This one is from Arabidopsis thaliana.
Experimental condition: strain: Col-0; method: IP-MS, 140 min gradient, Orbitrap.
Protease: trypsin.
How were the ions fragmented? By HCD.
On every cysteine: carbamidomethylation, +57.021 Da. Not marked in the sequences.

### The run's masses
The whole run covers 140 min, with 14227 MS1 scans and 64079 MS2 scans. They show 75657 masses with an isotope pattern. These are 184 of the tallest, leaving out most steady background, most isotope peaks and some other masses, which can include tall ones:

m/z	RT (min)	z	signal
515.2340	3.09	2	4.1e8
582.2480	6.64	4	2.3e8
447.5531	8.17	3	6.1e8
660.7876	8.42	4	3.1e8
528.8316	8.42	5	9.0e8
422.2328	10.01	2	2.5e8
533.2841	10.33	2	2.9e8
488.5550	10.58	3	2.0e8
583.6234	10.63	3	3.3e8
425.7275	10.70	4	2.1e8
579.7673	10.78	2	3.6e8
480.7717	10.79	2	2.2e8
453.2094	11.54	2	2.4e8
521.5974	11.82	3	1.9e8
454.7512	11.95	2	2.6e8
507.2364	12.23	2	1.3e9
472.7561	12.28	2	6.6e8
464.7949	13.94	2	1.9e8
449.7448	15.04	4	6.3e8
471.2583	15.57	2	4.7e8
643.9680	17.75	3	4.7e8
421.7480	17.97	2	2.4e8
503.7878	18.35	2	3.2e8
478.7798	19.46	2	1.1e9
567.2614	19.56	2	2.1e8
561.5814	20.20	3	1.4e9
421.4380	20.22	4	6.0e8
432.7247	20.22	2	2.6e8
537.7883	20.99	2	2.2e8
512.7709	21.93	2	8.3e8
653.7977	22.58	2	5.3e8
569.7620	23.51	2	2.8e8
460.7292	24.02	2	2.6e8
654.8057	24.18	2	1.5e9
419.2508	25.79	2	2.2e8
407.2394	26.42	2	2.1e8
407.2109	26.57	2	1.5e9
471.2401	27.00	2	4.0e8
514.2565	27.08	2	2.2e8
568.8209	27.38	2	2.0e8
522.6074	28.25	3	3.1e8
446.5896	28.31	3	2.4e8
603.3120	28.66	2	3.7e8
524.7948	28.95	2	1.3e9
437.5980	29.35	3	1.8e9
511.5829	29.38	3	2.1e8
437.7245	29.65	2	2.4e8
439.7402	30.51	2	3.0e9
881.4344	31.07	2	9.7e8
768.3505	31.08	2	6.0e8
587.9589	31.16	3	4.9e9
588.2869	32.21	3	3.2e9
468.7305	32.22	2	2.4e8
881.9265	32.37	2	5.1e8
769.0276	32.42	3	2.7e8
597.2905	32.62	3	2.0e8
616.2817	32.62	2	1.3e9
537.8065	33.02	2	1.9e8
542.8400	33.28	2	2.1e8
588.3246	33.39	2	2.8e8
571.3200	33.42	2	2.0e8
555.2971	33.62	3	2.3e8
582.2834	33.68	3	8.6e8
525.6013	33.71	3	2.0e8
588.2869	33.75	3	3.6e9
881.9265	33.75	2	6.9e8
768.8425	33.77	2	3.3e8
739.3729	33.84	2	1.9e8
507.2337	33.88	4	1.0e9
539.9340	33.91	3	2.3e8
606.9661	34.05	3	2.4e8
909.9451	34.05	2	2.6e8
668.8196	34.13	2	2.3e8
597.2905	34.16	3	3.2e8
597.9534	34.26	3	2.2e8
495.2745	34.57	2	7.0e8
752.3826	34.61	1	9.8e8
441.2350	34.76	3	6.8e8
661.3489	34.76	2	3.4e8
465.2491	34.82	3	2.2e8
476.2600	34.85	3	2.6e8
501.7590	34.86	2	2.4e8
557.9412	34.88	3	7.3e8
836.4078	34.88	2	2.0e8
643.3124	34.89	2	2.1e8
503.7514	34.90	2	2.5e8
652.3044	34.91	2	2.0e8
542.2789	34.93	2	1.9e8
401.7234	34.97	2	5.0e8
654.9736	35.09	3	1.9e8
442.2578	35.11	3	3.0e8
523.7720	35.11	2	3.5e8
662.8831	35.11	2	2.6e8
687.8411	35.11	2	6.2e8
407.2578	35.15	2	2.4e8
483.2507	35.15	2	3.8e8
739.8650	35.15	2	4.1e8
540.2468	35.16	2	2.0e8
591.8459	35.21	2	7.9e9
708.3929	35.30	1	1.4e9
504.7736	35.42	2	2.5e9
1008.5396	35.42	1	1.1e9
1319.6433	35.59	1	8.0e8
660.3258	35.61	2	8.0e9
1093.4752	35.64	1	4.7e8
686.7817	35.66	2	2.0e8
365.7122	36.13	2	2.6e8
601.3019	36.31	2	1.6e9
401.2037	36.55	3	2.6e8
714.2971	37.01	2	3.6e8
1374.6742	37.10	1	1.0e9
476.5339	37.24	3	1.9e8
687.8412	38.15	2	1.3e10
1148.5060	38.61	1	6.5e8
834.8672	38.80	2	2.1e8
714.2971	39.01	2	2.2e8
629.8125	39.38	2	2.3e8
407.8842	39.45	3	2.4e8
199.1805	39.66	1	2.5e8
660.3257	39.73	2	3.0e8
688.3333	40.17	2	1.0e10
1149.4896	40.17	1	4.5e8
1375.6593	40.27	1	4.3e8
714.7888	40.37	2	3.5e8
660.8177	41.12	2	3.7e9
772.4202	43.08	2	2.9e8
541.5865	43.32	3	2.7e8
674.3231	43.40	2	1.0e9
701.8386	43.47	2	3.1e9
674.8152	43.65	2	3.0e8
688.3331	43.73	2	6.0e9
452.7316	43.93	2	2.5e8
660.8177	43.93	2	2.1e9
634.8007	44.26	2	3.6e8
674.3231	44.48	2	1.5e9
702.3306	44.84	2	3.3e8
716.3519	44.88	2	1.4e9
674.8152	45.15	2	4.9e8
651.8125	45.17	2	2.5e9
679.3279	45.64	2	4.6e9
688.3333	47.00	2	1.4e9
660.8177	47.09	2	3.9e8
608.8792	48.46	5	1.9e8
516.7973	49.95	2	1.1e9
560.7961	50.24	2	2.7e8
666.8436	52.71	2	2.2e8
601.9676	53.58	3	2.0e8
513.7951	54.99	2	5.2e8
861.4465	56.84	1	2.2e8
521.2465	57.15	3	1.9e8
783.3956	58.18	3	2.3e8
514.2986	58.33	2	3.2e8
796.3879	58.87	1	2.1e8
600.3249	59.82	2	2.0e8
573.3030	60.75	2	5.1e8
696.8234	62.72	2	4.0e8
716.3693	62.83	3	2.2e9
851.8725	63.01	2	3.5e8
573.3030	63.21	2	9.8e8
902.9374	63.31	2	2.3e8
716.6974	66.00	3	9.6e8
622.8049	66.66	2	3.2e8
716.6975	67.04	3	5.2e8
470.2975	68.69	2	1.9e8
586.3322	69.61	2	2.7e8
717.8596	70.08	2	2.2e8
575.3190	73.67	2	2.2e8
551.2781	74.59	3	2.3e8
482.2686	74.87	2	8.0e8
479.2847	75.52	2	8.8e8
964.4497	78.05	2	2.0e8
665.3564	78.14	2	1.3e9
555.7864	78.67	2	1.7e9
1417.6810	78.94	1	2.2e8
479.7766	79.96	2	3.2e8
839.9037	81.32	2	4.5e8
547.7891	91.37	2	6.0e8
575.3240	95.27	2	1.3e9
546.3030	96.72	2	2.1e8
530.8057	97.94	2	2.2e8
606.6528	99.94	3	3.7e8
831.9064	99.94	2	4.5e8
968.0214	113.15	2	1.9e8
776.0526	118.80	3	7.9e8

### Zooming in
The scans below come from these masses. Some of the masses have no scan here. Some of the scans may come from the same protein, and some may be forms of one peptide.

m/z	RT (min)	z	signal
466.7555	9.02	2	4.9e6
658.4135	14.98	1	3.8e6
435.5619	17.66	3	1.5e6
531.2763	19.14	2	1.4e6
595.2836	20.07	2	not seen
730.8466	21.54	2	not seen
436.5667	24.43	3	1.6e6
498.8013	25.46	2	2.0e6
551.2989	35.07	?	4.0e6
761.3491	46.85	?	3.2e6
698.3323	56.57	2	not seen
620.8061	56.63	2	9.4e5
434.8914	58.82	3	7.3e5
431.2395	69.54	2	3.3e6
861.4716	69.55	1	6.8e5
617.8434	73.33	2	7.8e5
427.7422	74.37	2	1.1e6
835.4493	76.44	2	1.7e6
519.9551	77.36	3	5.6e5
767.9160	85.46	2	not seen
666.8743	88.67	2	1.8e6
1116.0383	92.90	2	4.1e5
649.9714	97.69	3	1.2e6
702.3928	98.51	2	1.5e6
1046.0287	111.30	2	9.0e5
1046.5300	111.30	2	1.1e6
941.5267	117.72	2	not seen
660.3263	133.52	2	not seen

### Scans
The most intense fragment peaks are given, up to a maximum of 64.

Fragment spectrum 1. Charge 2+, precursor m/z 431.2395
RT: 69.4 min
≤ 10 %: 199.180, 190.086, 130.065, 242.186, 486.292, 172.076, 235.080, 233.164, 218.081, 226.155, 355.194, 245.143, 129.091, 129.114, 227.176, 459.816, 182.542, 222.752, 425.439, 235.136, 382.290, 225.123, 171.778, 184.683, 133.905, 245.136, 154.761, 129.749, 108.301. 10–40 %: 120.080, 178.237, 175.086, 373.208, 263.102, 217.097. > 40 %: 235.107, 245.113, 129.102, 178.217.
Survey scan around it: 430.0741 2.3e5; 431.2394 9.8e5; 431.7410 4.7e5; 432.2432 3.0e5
Best candidate: DFLLKPE
Chance of being right: 90%
From: DEAD-box ATP-dependent RNA helicase 56 (RH56, Q9LFN6)
Labelled peaks: 245.113 (y2), 373.208 (y3), 486.292 (y4), 263.102 (b2), 355.194 (y3-H2O), 235.136 (y4-NH3²⁺), 235.107 (a2), 199.180 (internal-LL-CO), 226.155 (internal-KP), 227.176 (internal-LL), 242.186 (internal-LK), 120.080 (F immonium)

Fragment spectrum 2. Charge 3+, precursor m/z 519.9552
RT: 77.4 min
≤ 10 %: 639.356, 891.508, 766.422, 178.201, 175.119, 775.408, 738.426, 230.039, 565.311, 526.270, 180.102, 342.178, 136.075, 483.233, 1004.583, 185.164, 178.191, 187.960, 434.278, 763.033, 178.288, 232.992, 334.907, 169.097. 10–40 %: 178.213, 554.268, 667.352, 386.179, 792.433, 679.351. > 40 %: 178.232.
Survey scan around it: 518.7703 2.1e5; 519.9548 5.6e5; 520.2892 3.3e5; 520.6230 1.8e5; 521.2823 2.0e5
Best candidate: RGGDPALVLNNLYR
Chance of being right: 99%
From: DNA gyrase subunit A, chloroplastic/mitochondrial (GYRA, Q9CAF6)
Labelled peaks: 175.119 (y1), 565.311 (y4), 679.351 (y5), 792.433 (y6), 891.508 (y7), 1004.583 (y8), 386.179 (b4), 483.233 (b5), 554.268 (b6), 667.352 (b7), 766.422 (b8), 775.408 (y6-NH3), 526.270 (a6), 639.356 (a7), 738.426 (a8), 342.178 (internal-LNN), 136.075 (Y immonium)

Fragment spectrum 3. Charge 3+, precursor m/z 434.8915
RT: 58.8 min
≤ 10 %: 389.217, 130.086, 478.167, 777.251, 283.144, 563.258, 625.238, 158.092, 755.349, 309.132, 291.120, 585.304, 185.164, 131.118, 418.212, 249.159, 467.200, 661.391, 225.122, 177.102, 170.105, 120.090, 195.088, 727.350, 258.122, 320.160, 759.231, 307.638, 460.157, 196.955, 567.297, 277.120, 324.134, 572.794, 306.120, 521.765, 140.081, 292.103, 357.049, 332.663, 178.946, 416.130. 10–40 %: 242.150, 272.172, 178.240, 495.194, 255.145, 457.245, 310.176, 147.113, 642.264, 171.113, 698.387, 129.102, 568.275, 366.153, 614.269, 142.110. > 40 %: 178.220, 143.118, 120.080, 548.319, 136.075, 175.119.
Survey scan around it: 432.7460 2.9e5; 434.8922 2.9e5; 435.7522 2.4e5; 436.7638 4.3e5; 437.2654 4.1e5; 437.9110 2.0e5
Best candidate: GNHGEFLIYPR
Chance of being right: 99%
From: J domain-containing protein (AXX17_At2g21340, A0A178W1I6)
Labelled peaks: 175.119 (y1), 272.172 (y2), 548.319 (y4), 309.132 (b3), 366.153 (b4), 495.194 (b5), 642.264 (b6), 755.349 (b7), 158.092 (y1-NH3), 255.145 (y2-NH3), 418.212 (y3-NH3), 291.120 (b3-H2O), 292.103 (b3-NH3), 478.167 (b5-NH3), 625.238 (b6-NH3), 467.200 (a5), 614.269 (a6), 727.350 (a7), 120.080 (F immonium), 136.075 (Y immonium)

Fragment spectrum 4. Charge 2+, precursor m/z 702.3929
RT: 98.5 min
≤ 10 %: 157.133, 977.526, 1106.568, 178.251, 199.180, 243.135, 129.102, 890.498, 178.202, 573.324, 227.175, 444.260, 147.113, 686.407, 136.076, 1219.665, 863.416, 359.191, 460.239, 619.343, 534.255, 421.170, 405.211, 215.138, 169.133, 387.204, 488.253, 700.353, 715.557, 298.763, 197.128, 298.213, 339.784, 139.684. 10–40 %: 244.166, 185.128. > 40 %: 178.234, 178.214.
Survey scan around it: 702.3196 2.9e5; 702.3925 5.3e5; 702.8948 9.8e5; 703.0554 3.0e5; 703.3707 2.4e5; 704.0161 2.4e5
Best candidate: ALIESGFILTDPK
Chance of being right: 50%
Could also be: ALIESGFLLTDPK (prob. 50%)
Mass alone cannot separate the I and L versions.
From: Endoplasmin homolog (HSP90-7, Q9STX5)
Labelled peaks under the best match: 147.113 (y1), 244.166 (y2), 359.191 (y3), 460.239 (y4), 573.324 (y5), 686.407 (y6), 890.498 (y8), 977.526 (y9), 1106.568 (y10), 1219.665 (y11), 185.128 (b2), 298.213 (b3), 129.102 (y1-H2O), 157.133 (a2), 405.211 (internal-SGFI), 421.170 (internal-ESGF)

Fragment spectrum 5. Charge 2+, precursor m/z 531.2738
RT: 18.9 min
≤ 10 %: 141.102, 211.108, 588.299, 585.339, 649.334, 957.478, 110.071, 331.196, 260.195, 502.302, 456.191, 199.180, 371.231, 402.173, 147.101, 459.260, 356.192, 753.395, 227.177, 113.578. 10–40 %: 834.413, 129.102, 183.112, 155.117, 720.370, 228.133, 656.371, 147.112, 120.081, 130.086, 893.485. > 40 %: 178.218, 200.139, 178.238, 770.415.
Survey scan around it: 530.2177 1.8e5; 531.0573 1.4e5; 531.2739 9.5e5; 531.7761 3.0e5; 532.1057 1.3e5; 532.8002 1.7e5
Best candidate: NLNAM[+15.9949]NQLK
Chance of being right: 99%
From: Fructose-bisphosphate aldolase 8, cytosolic (FBA8, Q9LF98) (or a close relative)
Labelled peaks: 147.112 (y1), 260.195 (y2), 502.302 (y4), 649.334 (y5), 720.370 (y6), 834.413 (y7), 228.133 (b2), 129.102 (y1-H2O), 130.086 (y1-NH3), 371.231 (y3-NH3), 585.339 (y5-CH4SO), 656.371 (y6-CH4SO), 770.415 (y7-CH4SO), 211.108 (b2-NH3), 200.139 (a2), 356.192 (internal-NQL)

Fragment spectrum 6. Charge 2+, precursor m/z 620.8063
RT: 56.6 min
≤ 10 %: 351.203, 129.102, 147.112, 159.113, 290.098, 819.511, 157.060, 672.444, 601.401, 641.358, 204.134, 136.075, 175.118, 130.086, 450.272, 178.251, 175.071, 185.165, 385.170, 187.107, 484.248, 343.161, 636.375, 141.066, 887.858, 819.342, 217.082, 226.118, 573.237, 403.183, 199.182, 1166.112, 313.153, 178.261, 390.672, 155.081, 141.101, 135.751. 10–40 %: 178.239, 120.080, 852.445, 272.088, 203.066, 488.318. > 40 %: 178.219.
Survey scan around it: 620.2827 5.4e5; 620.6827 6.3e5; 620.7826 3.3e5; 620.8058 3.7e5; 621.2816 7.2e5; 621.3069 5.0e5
Best candidate: SDSVSESVVFGK
Chance of being right: 99%
From: hypothetical protein (AT9943_LOCUS8307, A0A7G2ECV1)
Labelled peaks: 147.112 (y1), 204.134 (y2), 351.203 (y3), 450.272 (y4), 636.375 (y6), 852.445 (y8), 203.066 (b2), 290.098 (b3), 129.102 (y1-H2O), 130.086 (y1-NH3), 187.107 (y2-NH3), 272.088 (b3-H2O), 175.071 (a2), 403.183 (internal-SVSE), 120.080 (F immonium)

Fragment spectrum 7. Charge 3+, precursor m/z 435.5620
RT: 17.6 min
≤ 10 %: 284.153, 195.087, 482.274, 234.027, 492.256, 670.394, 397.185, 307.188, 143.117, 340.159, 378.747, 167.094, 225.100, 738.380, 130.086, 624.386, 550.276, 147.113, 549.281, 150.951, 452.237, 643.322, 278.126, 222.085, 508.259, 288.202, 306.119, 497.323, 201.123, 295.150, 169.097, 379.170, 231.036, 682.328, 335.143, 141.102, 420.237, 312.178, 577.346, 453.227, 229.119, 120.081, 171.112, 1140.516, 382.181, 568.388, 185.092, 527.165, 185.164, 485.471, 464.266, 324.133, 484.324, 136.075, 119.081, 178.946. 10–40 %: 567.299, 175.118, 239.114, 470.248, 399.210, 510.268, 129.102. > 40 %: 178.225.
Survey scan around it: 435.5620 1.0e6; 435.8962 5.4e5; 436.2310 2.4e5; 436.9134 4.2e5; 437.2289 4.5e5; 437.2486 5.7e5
Best candidate: THTGLIDPASHR
Chance of being right: 99%
From: hypothetical protein (AXX17_At3g07450, A0A384LA38)
Labelled peaks: 175.118 (y1), 312.178 (y2), 399.210 (y3), 470.248 (y4), 567.299 (y5), 284.153 (y5²⁺), 682.328 (y6), 239.114 (b2), 340.159 (b3), 397.185 (b4), 510.268 (b5), 738.380 (b7), 295.150 (y2-NH3), 382.181 (y3-NH3), 452.237 (y4-H2O), 453.227 (y4-NH3), 549.281 (y5-H2O), 550.276 (y5-NH3), 379.170 (b4-H2O), 492.256 (b5-H2O), 482.274 (a5), 141.102 (internal-PA-CO), 143.117 (internal-GL-CO), 169.097 (internal-PA), 171.112 (internal-GL), 201.123 (internal-ID-CO), 225.100 (internal-SH), 229.119 (internal-ID)

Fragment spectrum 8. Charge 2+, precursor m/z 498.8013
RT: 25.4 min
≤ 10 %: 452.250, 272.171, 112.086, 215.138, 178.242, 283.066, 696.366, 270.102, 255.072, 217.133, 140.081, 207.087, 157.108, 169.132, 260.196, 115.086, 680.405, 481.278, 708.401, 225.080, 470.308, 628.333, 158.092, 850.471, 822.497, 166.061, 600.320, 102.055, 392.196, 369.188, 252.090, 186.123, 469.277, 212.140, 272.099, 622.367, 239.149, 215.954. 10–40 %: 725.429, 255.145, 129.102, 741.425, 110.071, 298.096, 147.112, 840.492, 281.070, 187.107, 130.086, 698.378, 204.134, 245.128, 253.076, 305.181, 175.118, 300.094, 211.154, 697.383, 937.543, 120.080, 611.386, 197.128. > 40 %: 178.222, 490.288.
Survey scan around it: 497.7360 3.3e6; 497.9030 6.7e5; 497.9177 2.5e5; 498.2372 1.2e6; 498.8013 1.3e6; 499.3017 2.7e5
Best candidate: RVLEINPR
Chance of being right: 99%
From: Endoplasmin homolog (HSP90-7, Q9STX5)
Labelled peaks: 175.118 (y1), 272.171 (y2), 628.333 (y5), 741.425 (y6), 840.492 (y7), 611.386 (b5), 725.429 (b6), 157.108 (y1-H2O), 158.092 (y1-NH3), 255.145 (y2-NH3), 369.188 (y3-NH3), 239.149 (b2-NH3), 481.278 (b4-NH3), 708.401 (b6-NH3), 490.288 (precursor-NH3²⁺), 102.055 (E immonium), 112.086 (R-NH3 immonium)

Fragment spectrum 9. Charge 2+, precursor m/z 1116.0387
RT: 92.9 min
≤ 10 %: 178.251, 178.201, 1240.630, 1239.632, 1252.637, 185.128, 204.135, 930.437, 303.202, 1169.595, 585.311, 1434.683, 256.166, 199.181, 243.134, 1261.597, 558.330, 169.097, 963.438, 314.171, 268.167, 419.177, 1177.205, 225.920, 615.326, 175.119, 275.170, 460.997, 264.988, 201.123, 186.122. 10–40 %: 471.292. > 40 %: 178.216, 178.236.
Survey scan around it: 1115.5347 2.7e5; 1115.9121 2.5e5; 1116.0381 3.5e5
Best candidate: unknown

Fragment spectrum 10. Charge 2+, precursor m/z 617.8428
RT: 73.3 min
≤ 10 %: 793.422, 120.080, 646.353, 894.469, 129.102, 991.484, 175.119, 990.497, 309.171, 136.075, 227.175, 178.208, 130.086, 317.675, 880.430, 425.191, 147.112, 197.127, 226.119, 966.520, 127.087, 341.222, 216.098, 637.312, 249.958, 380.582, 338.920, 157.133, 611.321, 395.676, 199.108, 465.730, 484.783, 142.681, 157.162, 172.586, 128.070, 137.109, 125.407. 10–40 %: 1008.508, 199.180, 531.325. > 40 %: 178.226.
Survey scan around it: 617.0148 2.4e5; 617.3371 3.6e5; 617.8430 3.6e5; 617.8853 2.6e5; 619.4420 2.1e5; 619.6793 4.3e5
Best candidate: LINTFDGSIVR
Chance of being right: 99%
From: Protein ENHANCER OF LHP1 1 (EOL1, F4JF14)
Labelled peaks: 175.119 (y1), 531.325 (y5), 646.353 (y6), 793.422 (y7), 894.469 (y8), 1008.508 (y9), 227.175 (b2), 341.222 (b3), 990.497 (y9-H2O), 991.484 (y9-NH3), 199.180 (a2), 120.080 (F immonium)

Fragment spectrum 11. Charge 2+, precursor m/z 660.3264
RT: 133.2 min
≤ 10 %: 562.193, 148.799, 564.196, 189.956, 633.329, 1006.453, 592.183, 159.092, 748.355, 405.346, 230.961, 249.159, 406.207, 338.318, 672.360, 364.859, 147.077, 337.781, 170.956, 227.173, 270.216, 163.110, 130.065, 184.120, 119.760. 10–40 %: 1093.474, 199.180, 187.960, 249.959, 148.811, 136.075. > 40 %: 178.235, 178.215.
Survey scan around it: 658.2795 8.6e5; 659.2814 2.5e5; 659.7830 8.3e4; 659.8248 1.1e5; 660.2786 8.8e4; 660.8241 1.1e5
Best candidate: unknown

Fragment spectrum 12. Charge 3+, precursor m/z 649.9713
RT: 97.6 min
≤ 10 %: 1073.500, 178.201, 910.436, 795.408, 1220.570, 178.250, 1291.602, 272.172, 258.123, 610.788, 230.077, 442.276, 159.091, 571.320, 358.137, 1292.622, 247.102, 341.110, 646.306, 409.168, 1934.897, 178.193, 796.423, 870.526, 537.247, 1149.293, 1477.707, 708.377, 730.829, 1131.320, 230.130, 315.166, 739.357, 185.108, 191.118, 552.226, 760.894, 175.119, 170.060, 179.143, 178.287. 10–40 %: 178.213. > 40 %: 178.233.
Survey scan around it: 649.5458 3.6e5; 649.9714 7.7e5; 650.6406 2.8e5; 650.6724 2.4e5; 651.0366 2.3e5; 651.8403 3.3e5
Best candidate: DNQIWAFYDSHEGLPR
Chance of being right: 99%
From: J domain-containing protein (AXX17_At2g21340, A0A178W1I6)
Labelled peaks: 175.119 (y1), 272.172 (y2), 442.276 (y4), 571.320 (y5), 708.377 (y6), 795.408 (y7), 910.436 (y8), 1073.500 (y9), 537.247 (y9²⁺), 1220.570 (y10), 610.788 (y10²⁺), 1291.602 (y11), 646.306 (y11²⁺), 230.077 (b2), 358.137 (b3), 730.829 (y12-NH3²⁺), 341.110 (b3-NH3), 159.091 (W immonium)

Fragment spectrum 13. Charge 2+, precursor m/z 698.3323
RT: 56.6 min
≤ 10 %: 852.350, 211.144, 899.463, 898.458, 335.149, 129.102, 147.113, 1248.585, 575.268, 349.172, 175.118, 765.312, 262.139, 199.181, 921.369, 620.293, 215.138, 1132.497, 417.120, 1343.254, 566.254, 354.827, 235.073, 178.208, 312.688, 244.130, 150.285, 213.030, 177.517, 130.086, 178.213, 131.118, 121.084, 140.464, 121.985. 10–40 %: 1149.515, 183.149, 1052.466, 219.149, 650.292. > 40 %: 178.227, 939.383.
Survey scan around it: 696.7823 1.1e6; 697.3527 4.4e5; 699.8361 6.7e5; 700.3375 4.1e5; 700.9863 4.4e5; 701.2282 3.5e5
Best candidate: FVPLSSDSVECR
Chance of being right: 99%
From: Uncharacterized protein At2g38430 (At2g38430, O80908)
Labelled peaks: 175.118 (y1), 335.149 (y2), 650.292 (y5), 765.312 (y6), 852.350 (y7), 939.383 (y8), 1052.466 (y9), 1149.515 (y10), 575.268 (y10²⁺), 1248.585 (y11), 921.369 (y8-H2O), 1132.497 (y10-NH3), 566.254 (y10-H2O²⁺), 219.149 (a2), 183.149 (internal-PL-CO), 211.144 (internal-PL)

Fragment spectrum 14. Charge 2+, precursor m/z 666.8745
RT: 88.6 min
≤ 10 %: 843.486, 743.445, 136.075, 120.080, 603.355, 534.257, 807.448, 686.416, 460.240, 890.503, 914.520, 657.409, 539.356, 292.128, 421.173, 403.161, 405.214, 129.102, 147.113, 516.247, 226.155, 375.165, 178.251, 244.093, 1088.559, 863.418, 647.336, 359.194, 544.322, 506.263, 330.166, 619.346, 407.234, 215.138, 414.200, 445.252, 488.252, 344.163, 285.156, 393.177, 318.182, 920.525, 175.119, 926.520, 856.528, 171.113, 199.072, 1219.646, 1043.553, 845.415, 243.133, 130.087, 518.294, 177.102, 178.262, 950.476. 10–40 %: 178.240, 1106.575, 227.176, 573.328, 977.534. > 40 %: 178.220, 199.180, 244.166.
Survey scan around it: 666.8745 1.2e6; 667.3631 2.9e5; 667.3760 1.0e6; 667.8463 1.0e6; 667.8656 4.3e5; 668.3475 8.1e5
Best candidate: LIESGFILTDPK
Chance of being right: 50%
Could also be: LIESGFLLTDPK (prob. 50%)
Mass alone cannot separate the I and L versions.
From: Endoplasmin homolog (HSP90-7, Q9STX5)
Labelled peaks under the best match: 147.113 (y1), 244.166 (y2), 359.194 (y3), 460.240 (y4), 573.328 (y5), 686.416 (y6), 890.503 (y8), 977.534 (y9), 1106.575 (y10), 1219.646 (y11), 227.176 (b2), 647.336 (b6), 129.102 (y1-H2O), 130.087 (y1-NH3), 226.155 (y2-H2O), 1088.559 (y10-H2O), 199.180 (a2), 619.346 (a6), 292.128 (internal-SGF), 318.182 (internal-GFI), 330.166 (internal-IES), 405.214 (internal-SGFI), 421.173 (internal-ESGF), 120.080 (F immonium)

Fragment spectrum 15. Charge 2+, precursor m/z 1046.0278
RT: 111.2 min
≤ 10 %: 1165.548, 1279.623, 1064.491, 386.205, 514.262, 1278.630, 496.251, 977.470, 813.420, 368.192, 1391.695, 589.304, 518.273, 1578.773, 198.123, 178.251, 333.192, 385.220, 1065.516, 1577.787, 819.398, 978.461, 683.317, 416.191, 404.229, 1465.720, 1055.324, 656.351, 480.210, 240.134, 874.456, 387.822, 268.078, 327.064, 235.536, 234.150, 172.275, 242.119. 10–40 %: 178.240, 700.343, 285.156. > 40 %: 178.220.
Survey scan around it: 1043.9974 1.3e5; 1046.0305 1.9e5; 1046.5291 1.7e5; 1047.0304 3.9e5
Best candidate: GGNSVVWLRKFSEEM[+15.9949]AHK
Chance of being right: 55%
From: Shewanella-like protein phosphatase 2 (SLP2, Q944L7), if the peptide is right
Labelled peaks: 1278.630 (y10), 1391.695 (y11), 1577.787 (y12), 514.262 (b6), 700.343 (b7), 813.420 (b8), 496.251 (b6-H2O), 683.317 (b7-NH3), 1279.623 (y10 M+1)

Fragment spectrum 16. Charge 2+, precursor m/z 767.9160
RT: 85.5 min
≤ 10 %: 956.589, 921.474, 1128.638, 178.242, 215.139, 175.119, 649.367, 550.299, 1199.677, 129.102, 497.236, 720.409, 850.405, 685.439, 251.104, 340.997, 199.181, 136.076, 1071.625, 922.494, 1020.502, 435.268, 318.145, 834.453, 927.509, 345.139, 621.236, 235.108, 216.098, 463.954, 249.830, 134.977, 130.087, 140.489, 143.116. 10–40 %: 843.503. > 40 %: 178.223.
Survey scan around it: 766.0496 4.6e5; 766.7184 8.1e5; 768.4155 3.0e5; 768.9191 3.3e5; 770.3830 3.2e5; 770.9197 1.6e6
Best candidate: FSTAGDIGTANIVLR
Chance of being right: 99%
From: Proliferating cellular nuclear antigen 1 (PCNA, Q9M7Q7) (or a close relative)
Labelled peaks: 175.119 (y1), 685.439 (y6), 843.503 (y8), 956.589 (y9), 1071.625 (y10), 1128.638 (y11), 1199.677 (y12), 235.108 (b2), 850.405 (b9), 318.145 (b3-H2O), 345.139 (internal-TAGD)

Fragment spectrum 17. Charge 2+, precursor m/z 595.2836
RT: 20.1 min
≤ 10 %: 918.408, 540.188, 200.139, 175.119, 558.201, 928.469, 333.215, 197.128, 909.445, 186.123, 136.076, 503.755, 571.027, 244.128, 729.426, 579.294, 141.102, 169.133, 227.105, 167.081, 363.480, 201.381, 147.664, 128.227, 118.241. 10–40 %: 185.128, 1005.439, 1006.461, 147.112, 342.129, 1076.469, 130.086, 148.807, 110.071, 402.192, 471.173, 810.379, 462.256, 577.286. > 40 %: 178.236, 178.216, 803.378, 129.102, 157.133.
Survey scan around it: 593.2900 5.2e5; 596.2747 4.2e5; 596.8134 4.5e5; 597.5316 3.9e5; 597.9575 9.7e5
Best candidate: IASDPEDESVK
Chance of being right: 99%
From: Endoplasmin homolog (HSP90-7, Q9STX5)
Labelled peaks: 147.112 (y1), 333.215 (y3), 462.256 (y4), 577.286 (y5), 803.378 (y7), 402.192 (y7²⁺), 918.408 (y8), 1005.439 (y9), 1076.469 (y10), 185.128 (b2), 129.102 (y1-H2O), 130.086 (y1-NH3), 157.133 (a2), 342.129 (internal-DPE), 471.173 (internal-PEDE), 558.201 (internal-PEDES)

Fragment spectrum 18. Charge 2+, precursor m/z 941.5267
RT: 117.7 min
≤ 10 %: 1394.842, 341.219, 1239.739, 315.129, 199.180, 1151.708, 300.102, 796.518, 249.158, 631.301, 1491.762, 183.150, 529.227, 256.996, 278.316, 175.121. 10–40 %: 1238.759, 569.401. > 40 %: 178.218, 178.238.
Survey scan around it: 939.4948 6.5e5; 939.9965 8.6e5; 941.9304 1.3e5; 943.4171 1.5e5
Best candidate: EGMGLGVSGQGILNPILVK
Chance of being right: 90%
From: Zinc finger CCCH domain-containing protein 22 (At2g24830, Q9SK49)
Labelled peaks: 569.401 (y5), 796.518 (y7), 1151.708 (y11), 1238.759 (y12), 1394.842 (y14), 300.102 (b3-H2O), 341.219 (internal-ILN)

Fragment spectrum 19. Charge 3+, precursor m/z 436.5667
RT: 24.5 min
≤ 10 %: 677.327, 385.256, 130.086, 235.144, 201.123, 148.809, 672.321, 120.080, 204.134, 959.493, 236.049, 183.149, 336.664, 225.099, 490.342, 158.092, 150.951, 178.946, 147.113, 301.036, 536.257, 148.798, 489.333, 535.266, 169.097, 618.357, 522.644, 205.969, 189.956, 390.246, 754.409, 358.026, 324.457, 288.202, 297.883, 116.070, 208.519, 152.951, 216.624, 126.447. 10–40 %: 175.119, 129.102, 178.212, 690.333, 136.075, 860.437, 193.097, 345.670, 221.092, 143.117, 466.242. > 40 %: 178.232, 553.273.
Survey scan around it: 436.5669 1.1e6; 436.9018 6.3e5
Best candidate: KGYVGIHSSGFR
Chance of being right: 99%
From: DEAD-box ATP-dependent RNA helicase 56 (RH56, Q9LFN6)
Labelled peaks: 175.119 (y1), 466.242 (y4), 553.273 (y5), 690.333 (y6), 345.670 (y6²⁺), 860.437 (y8), 959.493 (y9), 618.357 (b6), 158.092 (y1-NH3), 535.266 (y5-H2O), 672.321 (y6-H2O), 336.664 (y6-H2O²⁺), 169.097 (b2-NH3), 120.080 (F immonium), 136.075 (Y immonium)

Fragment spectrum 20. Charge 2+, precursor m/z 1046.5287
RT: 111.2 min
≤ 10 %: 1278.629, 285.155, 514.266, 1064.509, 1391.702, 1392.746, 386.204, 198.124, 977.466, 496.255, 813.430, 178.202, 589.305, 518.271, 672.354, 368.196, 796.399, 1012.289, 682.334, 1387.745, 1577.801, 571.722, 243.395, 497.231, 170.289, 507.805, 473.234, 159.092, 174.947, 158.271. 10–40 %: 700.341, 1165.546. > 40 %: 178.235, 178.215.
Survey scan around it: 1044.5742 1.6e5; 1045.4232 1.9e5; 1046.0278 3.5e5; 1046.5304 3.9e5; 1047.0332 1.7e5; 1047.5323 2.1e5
Best candidate: GGNSVVWLRKFSEEM[+15.9949]AHK at M+1
Chance of being right: 60%
From: Shewanella-like protein phosphatase 2 (SLP2, Q944L7), if the peptide is right
Labelled peaks: 1278.629 (y10), 1391.702 (y11), 1577.801 (y12), 514.266 (b6), 700.341 (b7), 813.430 (b8), 496.255 (b6-H2O), 497.231 (b6-NH3), 682.334 (b7-H2O), 796.399 (b8-NH3), 159.092 (W immonium)

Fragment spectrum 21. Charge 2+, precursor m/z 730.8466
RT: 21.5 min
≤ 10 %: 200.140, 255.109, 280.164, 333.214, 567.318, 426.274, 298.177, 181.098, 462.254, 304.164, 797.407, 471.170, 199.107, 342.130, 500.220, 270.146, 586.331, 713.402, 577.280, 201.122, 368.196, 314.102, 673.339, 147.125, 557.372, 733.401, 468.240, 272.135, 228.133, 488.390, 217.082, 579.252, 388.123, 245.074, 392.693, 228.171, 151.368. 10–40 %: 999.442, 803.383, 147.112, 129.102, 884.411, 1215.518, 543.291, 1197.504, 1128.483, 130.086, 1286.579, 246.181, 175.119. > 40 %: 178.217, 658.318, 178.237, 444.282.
Against scan 17, the neutral mass is about 271.13 Da heavier. Shared peaks include that scan's y1, y3, y4, y5 and y7.
Best candidate: DRIASDPEDESVK
Chance of being right: 99%
From: Endoplasmin homolog (HSP90-7, Q9STX5)
Labelled peaks: 147.112 (y1), 246.181 (y2), 333.214 (y3), 462.254 (y4), 577.280 (y5), 803.383 (y7), 673.339 (y12²⁺), 272.135 (b2), 543.291 (b5), 658.318 (b6), 884.411 (b8), 999.442 (b9), 500.220 (b9²⁺), 1128.483 (b10), 1215.518 (b11), 129.102 (y1-H2O), 130.086 (y1-NH3), 228.171 (y2-H2O), 255.109 (b2-NH3), 368.196 (b3-NH3), 1197.504 (b11-H2O), 217.082 (internal-ES), 342.130 (internal-DPE), 471.170 (internal-PEDE)

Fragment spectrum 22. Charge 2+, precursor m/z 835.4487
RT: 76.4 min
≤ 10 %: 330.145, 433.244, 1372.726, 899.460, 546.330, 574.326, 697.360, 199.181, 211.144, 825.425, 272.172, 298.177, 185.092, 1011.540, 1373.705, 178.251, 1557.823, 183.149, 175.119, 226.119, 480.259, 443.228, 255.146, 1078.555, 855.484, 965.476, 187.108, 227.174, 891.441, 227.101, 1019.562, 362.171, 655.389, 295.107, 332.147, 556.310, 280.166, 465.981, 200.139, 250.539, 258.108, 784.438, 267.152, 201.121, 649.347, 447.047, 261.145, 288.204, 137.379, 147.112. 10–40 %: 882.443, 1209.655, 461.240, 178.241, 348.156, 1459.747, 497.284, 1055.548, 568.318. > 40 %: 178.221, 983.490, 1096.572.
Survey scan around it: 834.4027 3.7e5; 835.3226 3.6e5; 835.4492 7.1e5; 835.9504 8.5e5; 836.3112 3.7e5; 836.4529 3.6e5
Best candidate: IPSYLLTGQEAPGAPR
Chance of being right: 99%
From: J domain-containing protein (AXX17_At2g21340, A0A178W1I6)
Labelled peaks: 175.119 (y1), 272.172 (y2), 497.284 (y5), 568.318 (y6), 697.360 (y7), 825.425 (y8), 882.443 (y9), 983.490 (y10), 1096.572 (y11), 1209.655 (y12), 1372.726 (y13), 1459.747 (y14), 211.144 (b2), 298.177 (b3), 461.240 (b4), 574.326 (b5), 255.146 (y2-NH3), 480.259 (y5-NH3), 965.476 (y10-H2O), 1078.555 (y11-H2O), 280.166 (b3-H2O), 443.228 (b4-H2O), 556.310 (b5-H2O), 183.149 (a2), 433.244 (a4), 546.330 (a5), 185.092 (internal-PS), 199.181 (internal-LL-CO), 226.119 (internal-APG), 227.174 (internal-LL), 258.108 (internal-QE), 330.145 (internal-PSY-H2O), 348.156 (internal-PSY)

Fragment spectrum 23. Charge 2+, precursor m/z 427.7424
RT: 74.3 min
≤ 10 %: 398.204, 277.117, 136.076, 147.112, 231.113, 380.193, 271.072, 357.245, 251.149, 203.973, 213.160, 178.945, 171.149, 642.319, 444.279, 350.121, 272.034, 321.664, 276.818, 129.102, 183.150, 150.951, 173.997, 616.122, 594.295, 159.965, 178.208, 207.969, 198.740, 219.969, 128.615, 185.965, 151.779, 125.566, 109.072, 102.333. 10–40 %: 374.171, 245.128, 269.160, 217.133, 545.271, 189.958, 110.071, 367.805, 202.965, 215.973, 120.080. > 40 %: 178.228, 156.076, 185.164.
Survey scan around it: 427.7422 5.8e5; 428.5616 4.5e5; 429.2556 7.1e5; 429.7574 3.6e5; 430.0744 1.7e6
Best candidate: IVPFELH
Chance of being right: 98%
From: DNA gyrase subunit A, chloroplastic/mitochondrial (GYRA, Q9CAF6)
Labelled peaks: 156.076 (y1), 269.160 (y2), 398.204 (y3), 545.271 (y4), 642.319 (y5), 321.664 (y5²⁺), 213.160 (b2), 251.149 (y2-H2O), 380.193 (y3-H2O), 185.164 (a2), 374.171 (internal-PFE), 110.071 (H immonium), 120.080 (F immonium)

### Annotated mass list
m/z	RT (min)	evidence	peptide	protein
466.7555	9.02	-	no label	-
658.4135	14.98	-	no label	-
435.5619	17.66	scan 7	THTGLIDPASHR	hypothetical protein (A0A384LA38)
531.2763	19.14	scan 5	NLNAM[+15.9949]NQLK	FBA8 (or a close relative)
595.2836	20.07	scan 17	IASDPEDESVK	HSP90-7
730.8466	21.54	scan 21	DRIASDPEDESVK	HSP90-7
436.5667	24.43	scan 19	KGYVGIHSSGFR	RH56
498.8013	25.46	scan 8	RVLEINPR	HSP90-7
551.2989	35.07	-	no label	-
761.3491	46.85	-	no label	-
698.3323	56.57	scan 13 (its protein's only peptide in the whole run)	FVPLSSDSVECR	Uncharacterized protein At2g38430 (O80908) (rests on one peptide)
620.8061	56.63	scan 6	SDSVSESVVFGK	hypothetical protein (A0A7G2ECV1)
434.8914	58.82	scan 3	GNHGEFLIYPR	J domain-containing protein (A0A178W1I6)
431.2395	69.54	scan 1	DFLLKPE	RH56
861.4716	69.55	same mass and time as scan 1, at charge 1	DFLLKPE	RH56
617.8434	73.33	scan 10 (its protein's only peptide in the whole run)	LINTFDGSIVR	EOL1 (rests on one peptide)
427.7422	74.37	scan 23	IVPFELH	GYRA
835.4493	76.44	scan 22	IPSYLLTGQEAPGAPR	J domain-containing protein (A0A178W1I6)
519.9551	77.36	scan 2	RGGDPALVLNNLYR	GYRA
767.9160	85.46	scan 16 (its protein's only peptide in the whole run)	FSTAGDIGTANIVLR	PCNA (or a close relative) (rests on one peptide)
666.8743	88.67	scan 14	LIESGFILTDPK (I or L uncertain)	HSP90-7
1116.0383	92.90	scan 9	no label	-
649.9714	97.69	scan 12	DNQIWAFYDSHEGLPR	J domain-containing protein (A0A178W1I6)
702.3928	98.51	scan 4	ALIESGFILTDPK (I or L uncertain)	HSP90-7
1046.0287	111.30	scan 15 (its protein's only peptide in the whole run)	GGNSVVWLRKFSEEM[+15.9949]AHK (uncertain)	SLP2, if the peptide is right (rests on one peptide)
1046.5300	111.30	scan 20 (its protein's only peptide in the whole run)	GGNSVVWLRKFSEEM[+15.9949]AHK at M+1 (uncertain)	SLP2, if the peptide is right (rests on one peptide)
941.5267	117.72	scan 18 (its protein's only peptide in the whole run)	EGMGLGVSGQGILNPILVK	At2g24830 (rests on one peptide)
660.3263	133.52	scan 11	no label	-

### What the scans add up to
- Scans 1 and 19: 2 peptides of DEAD-box ATP-dependent RNA helicase 56 (RH56, Q9LFN6). These scans cover residues 38-56 of its 427 residues.
- Scans 2 and 23: 2 peptides of DNA gyrase subunit A, chloroplastic/mitochondrial (GYRA, Q9CAF6). These scans cover residues 101-107 and 404-417 of its 950 residues.
- Scans 3, 12 and 22: 3 peptides of J domain-containing protein (AXX17_At2g21340, A0A178W1I6). These scans cover residues 445-460, 529-539 and 619-634 of its 656 residues.
- Scans 4, 8, 14, 17 and 21: 5 peptides of Endoplasmin homolog (HSP90-7, Q9STX5). These scans cover residues 706-713, 722-734 and 744-756 of its 823 residues.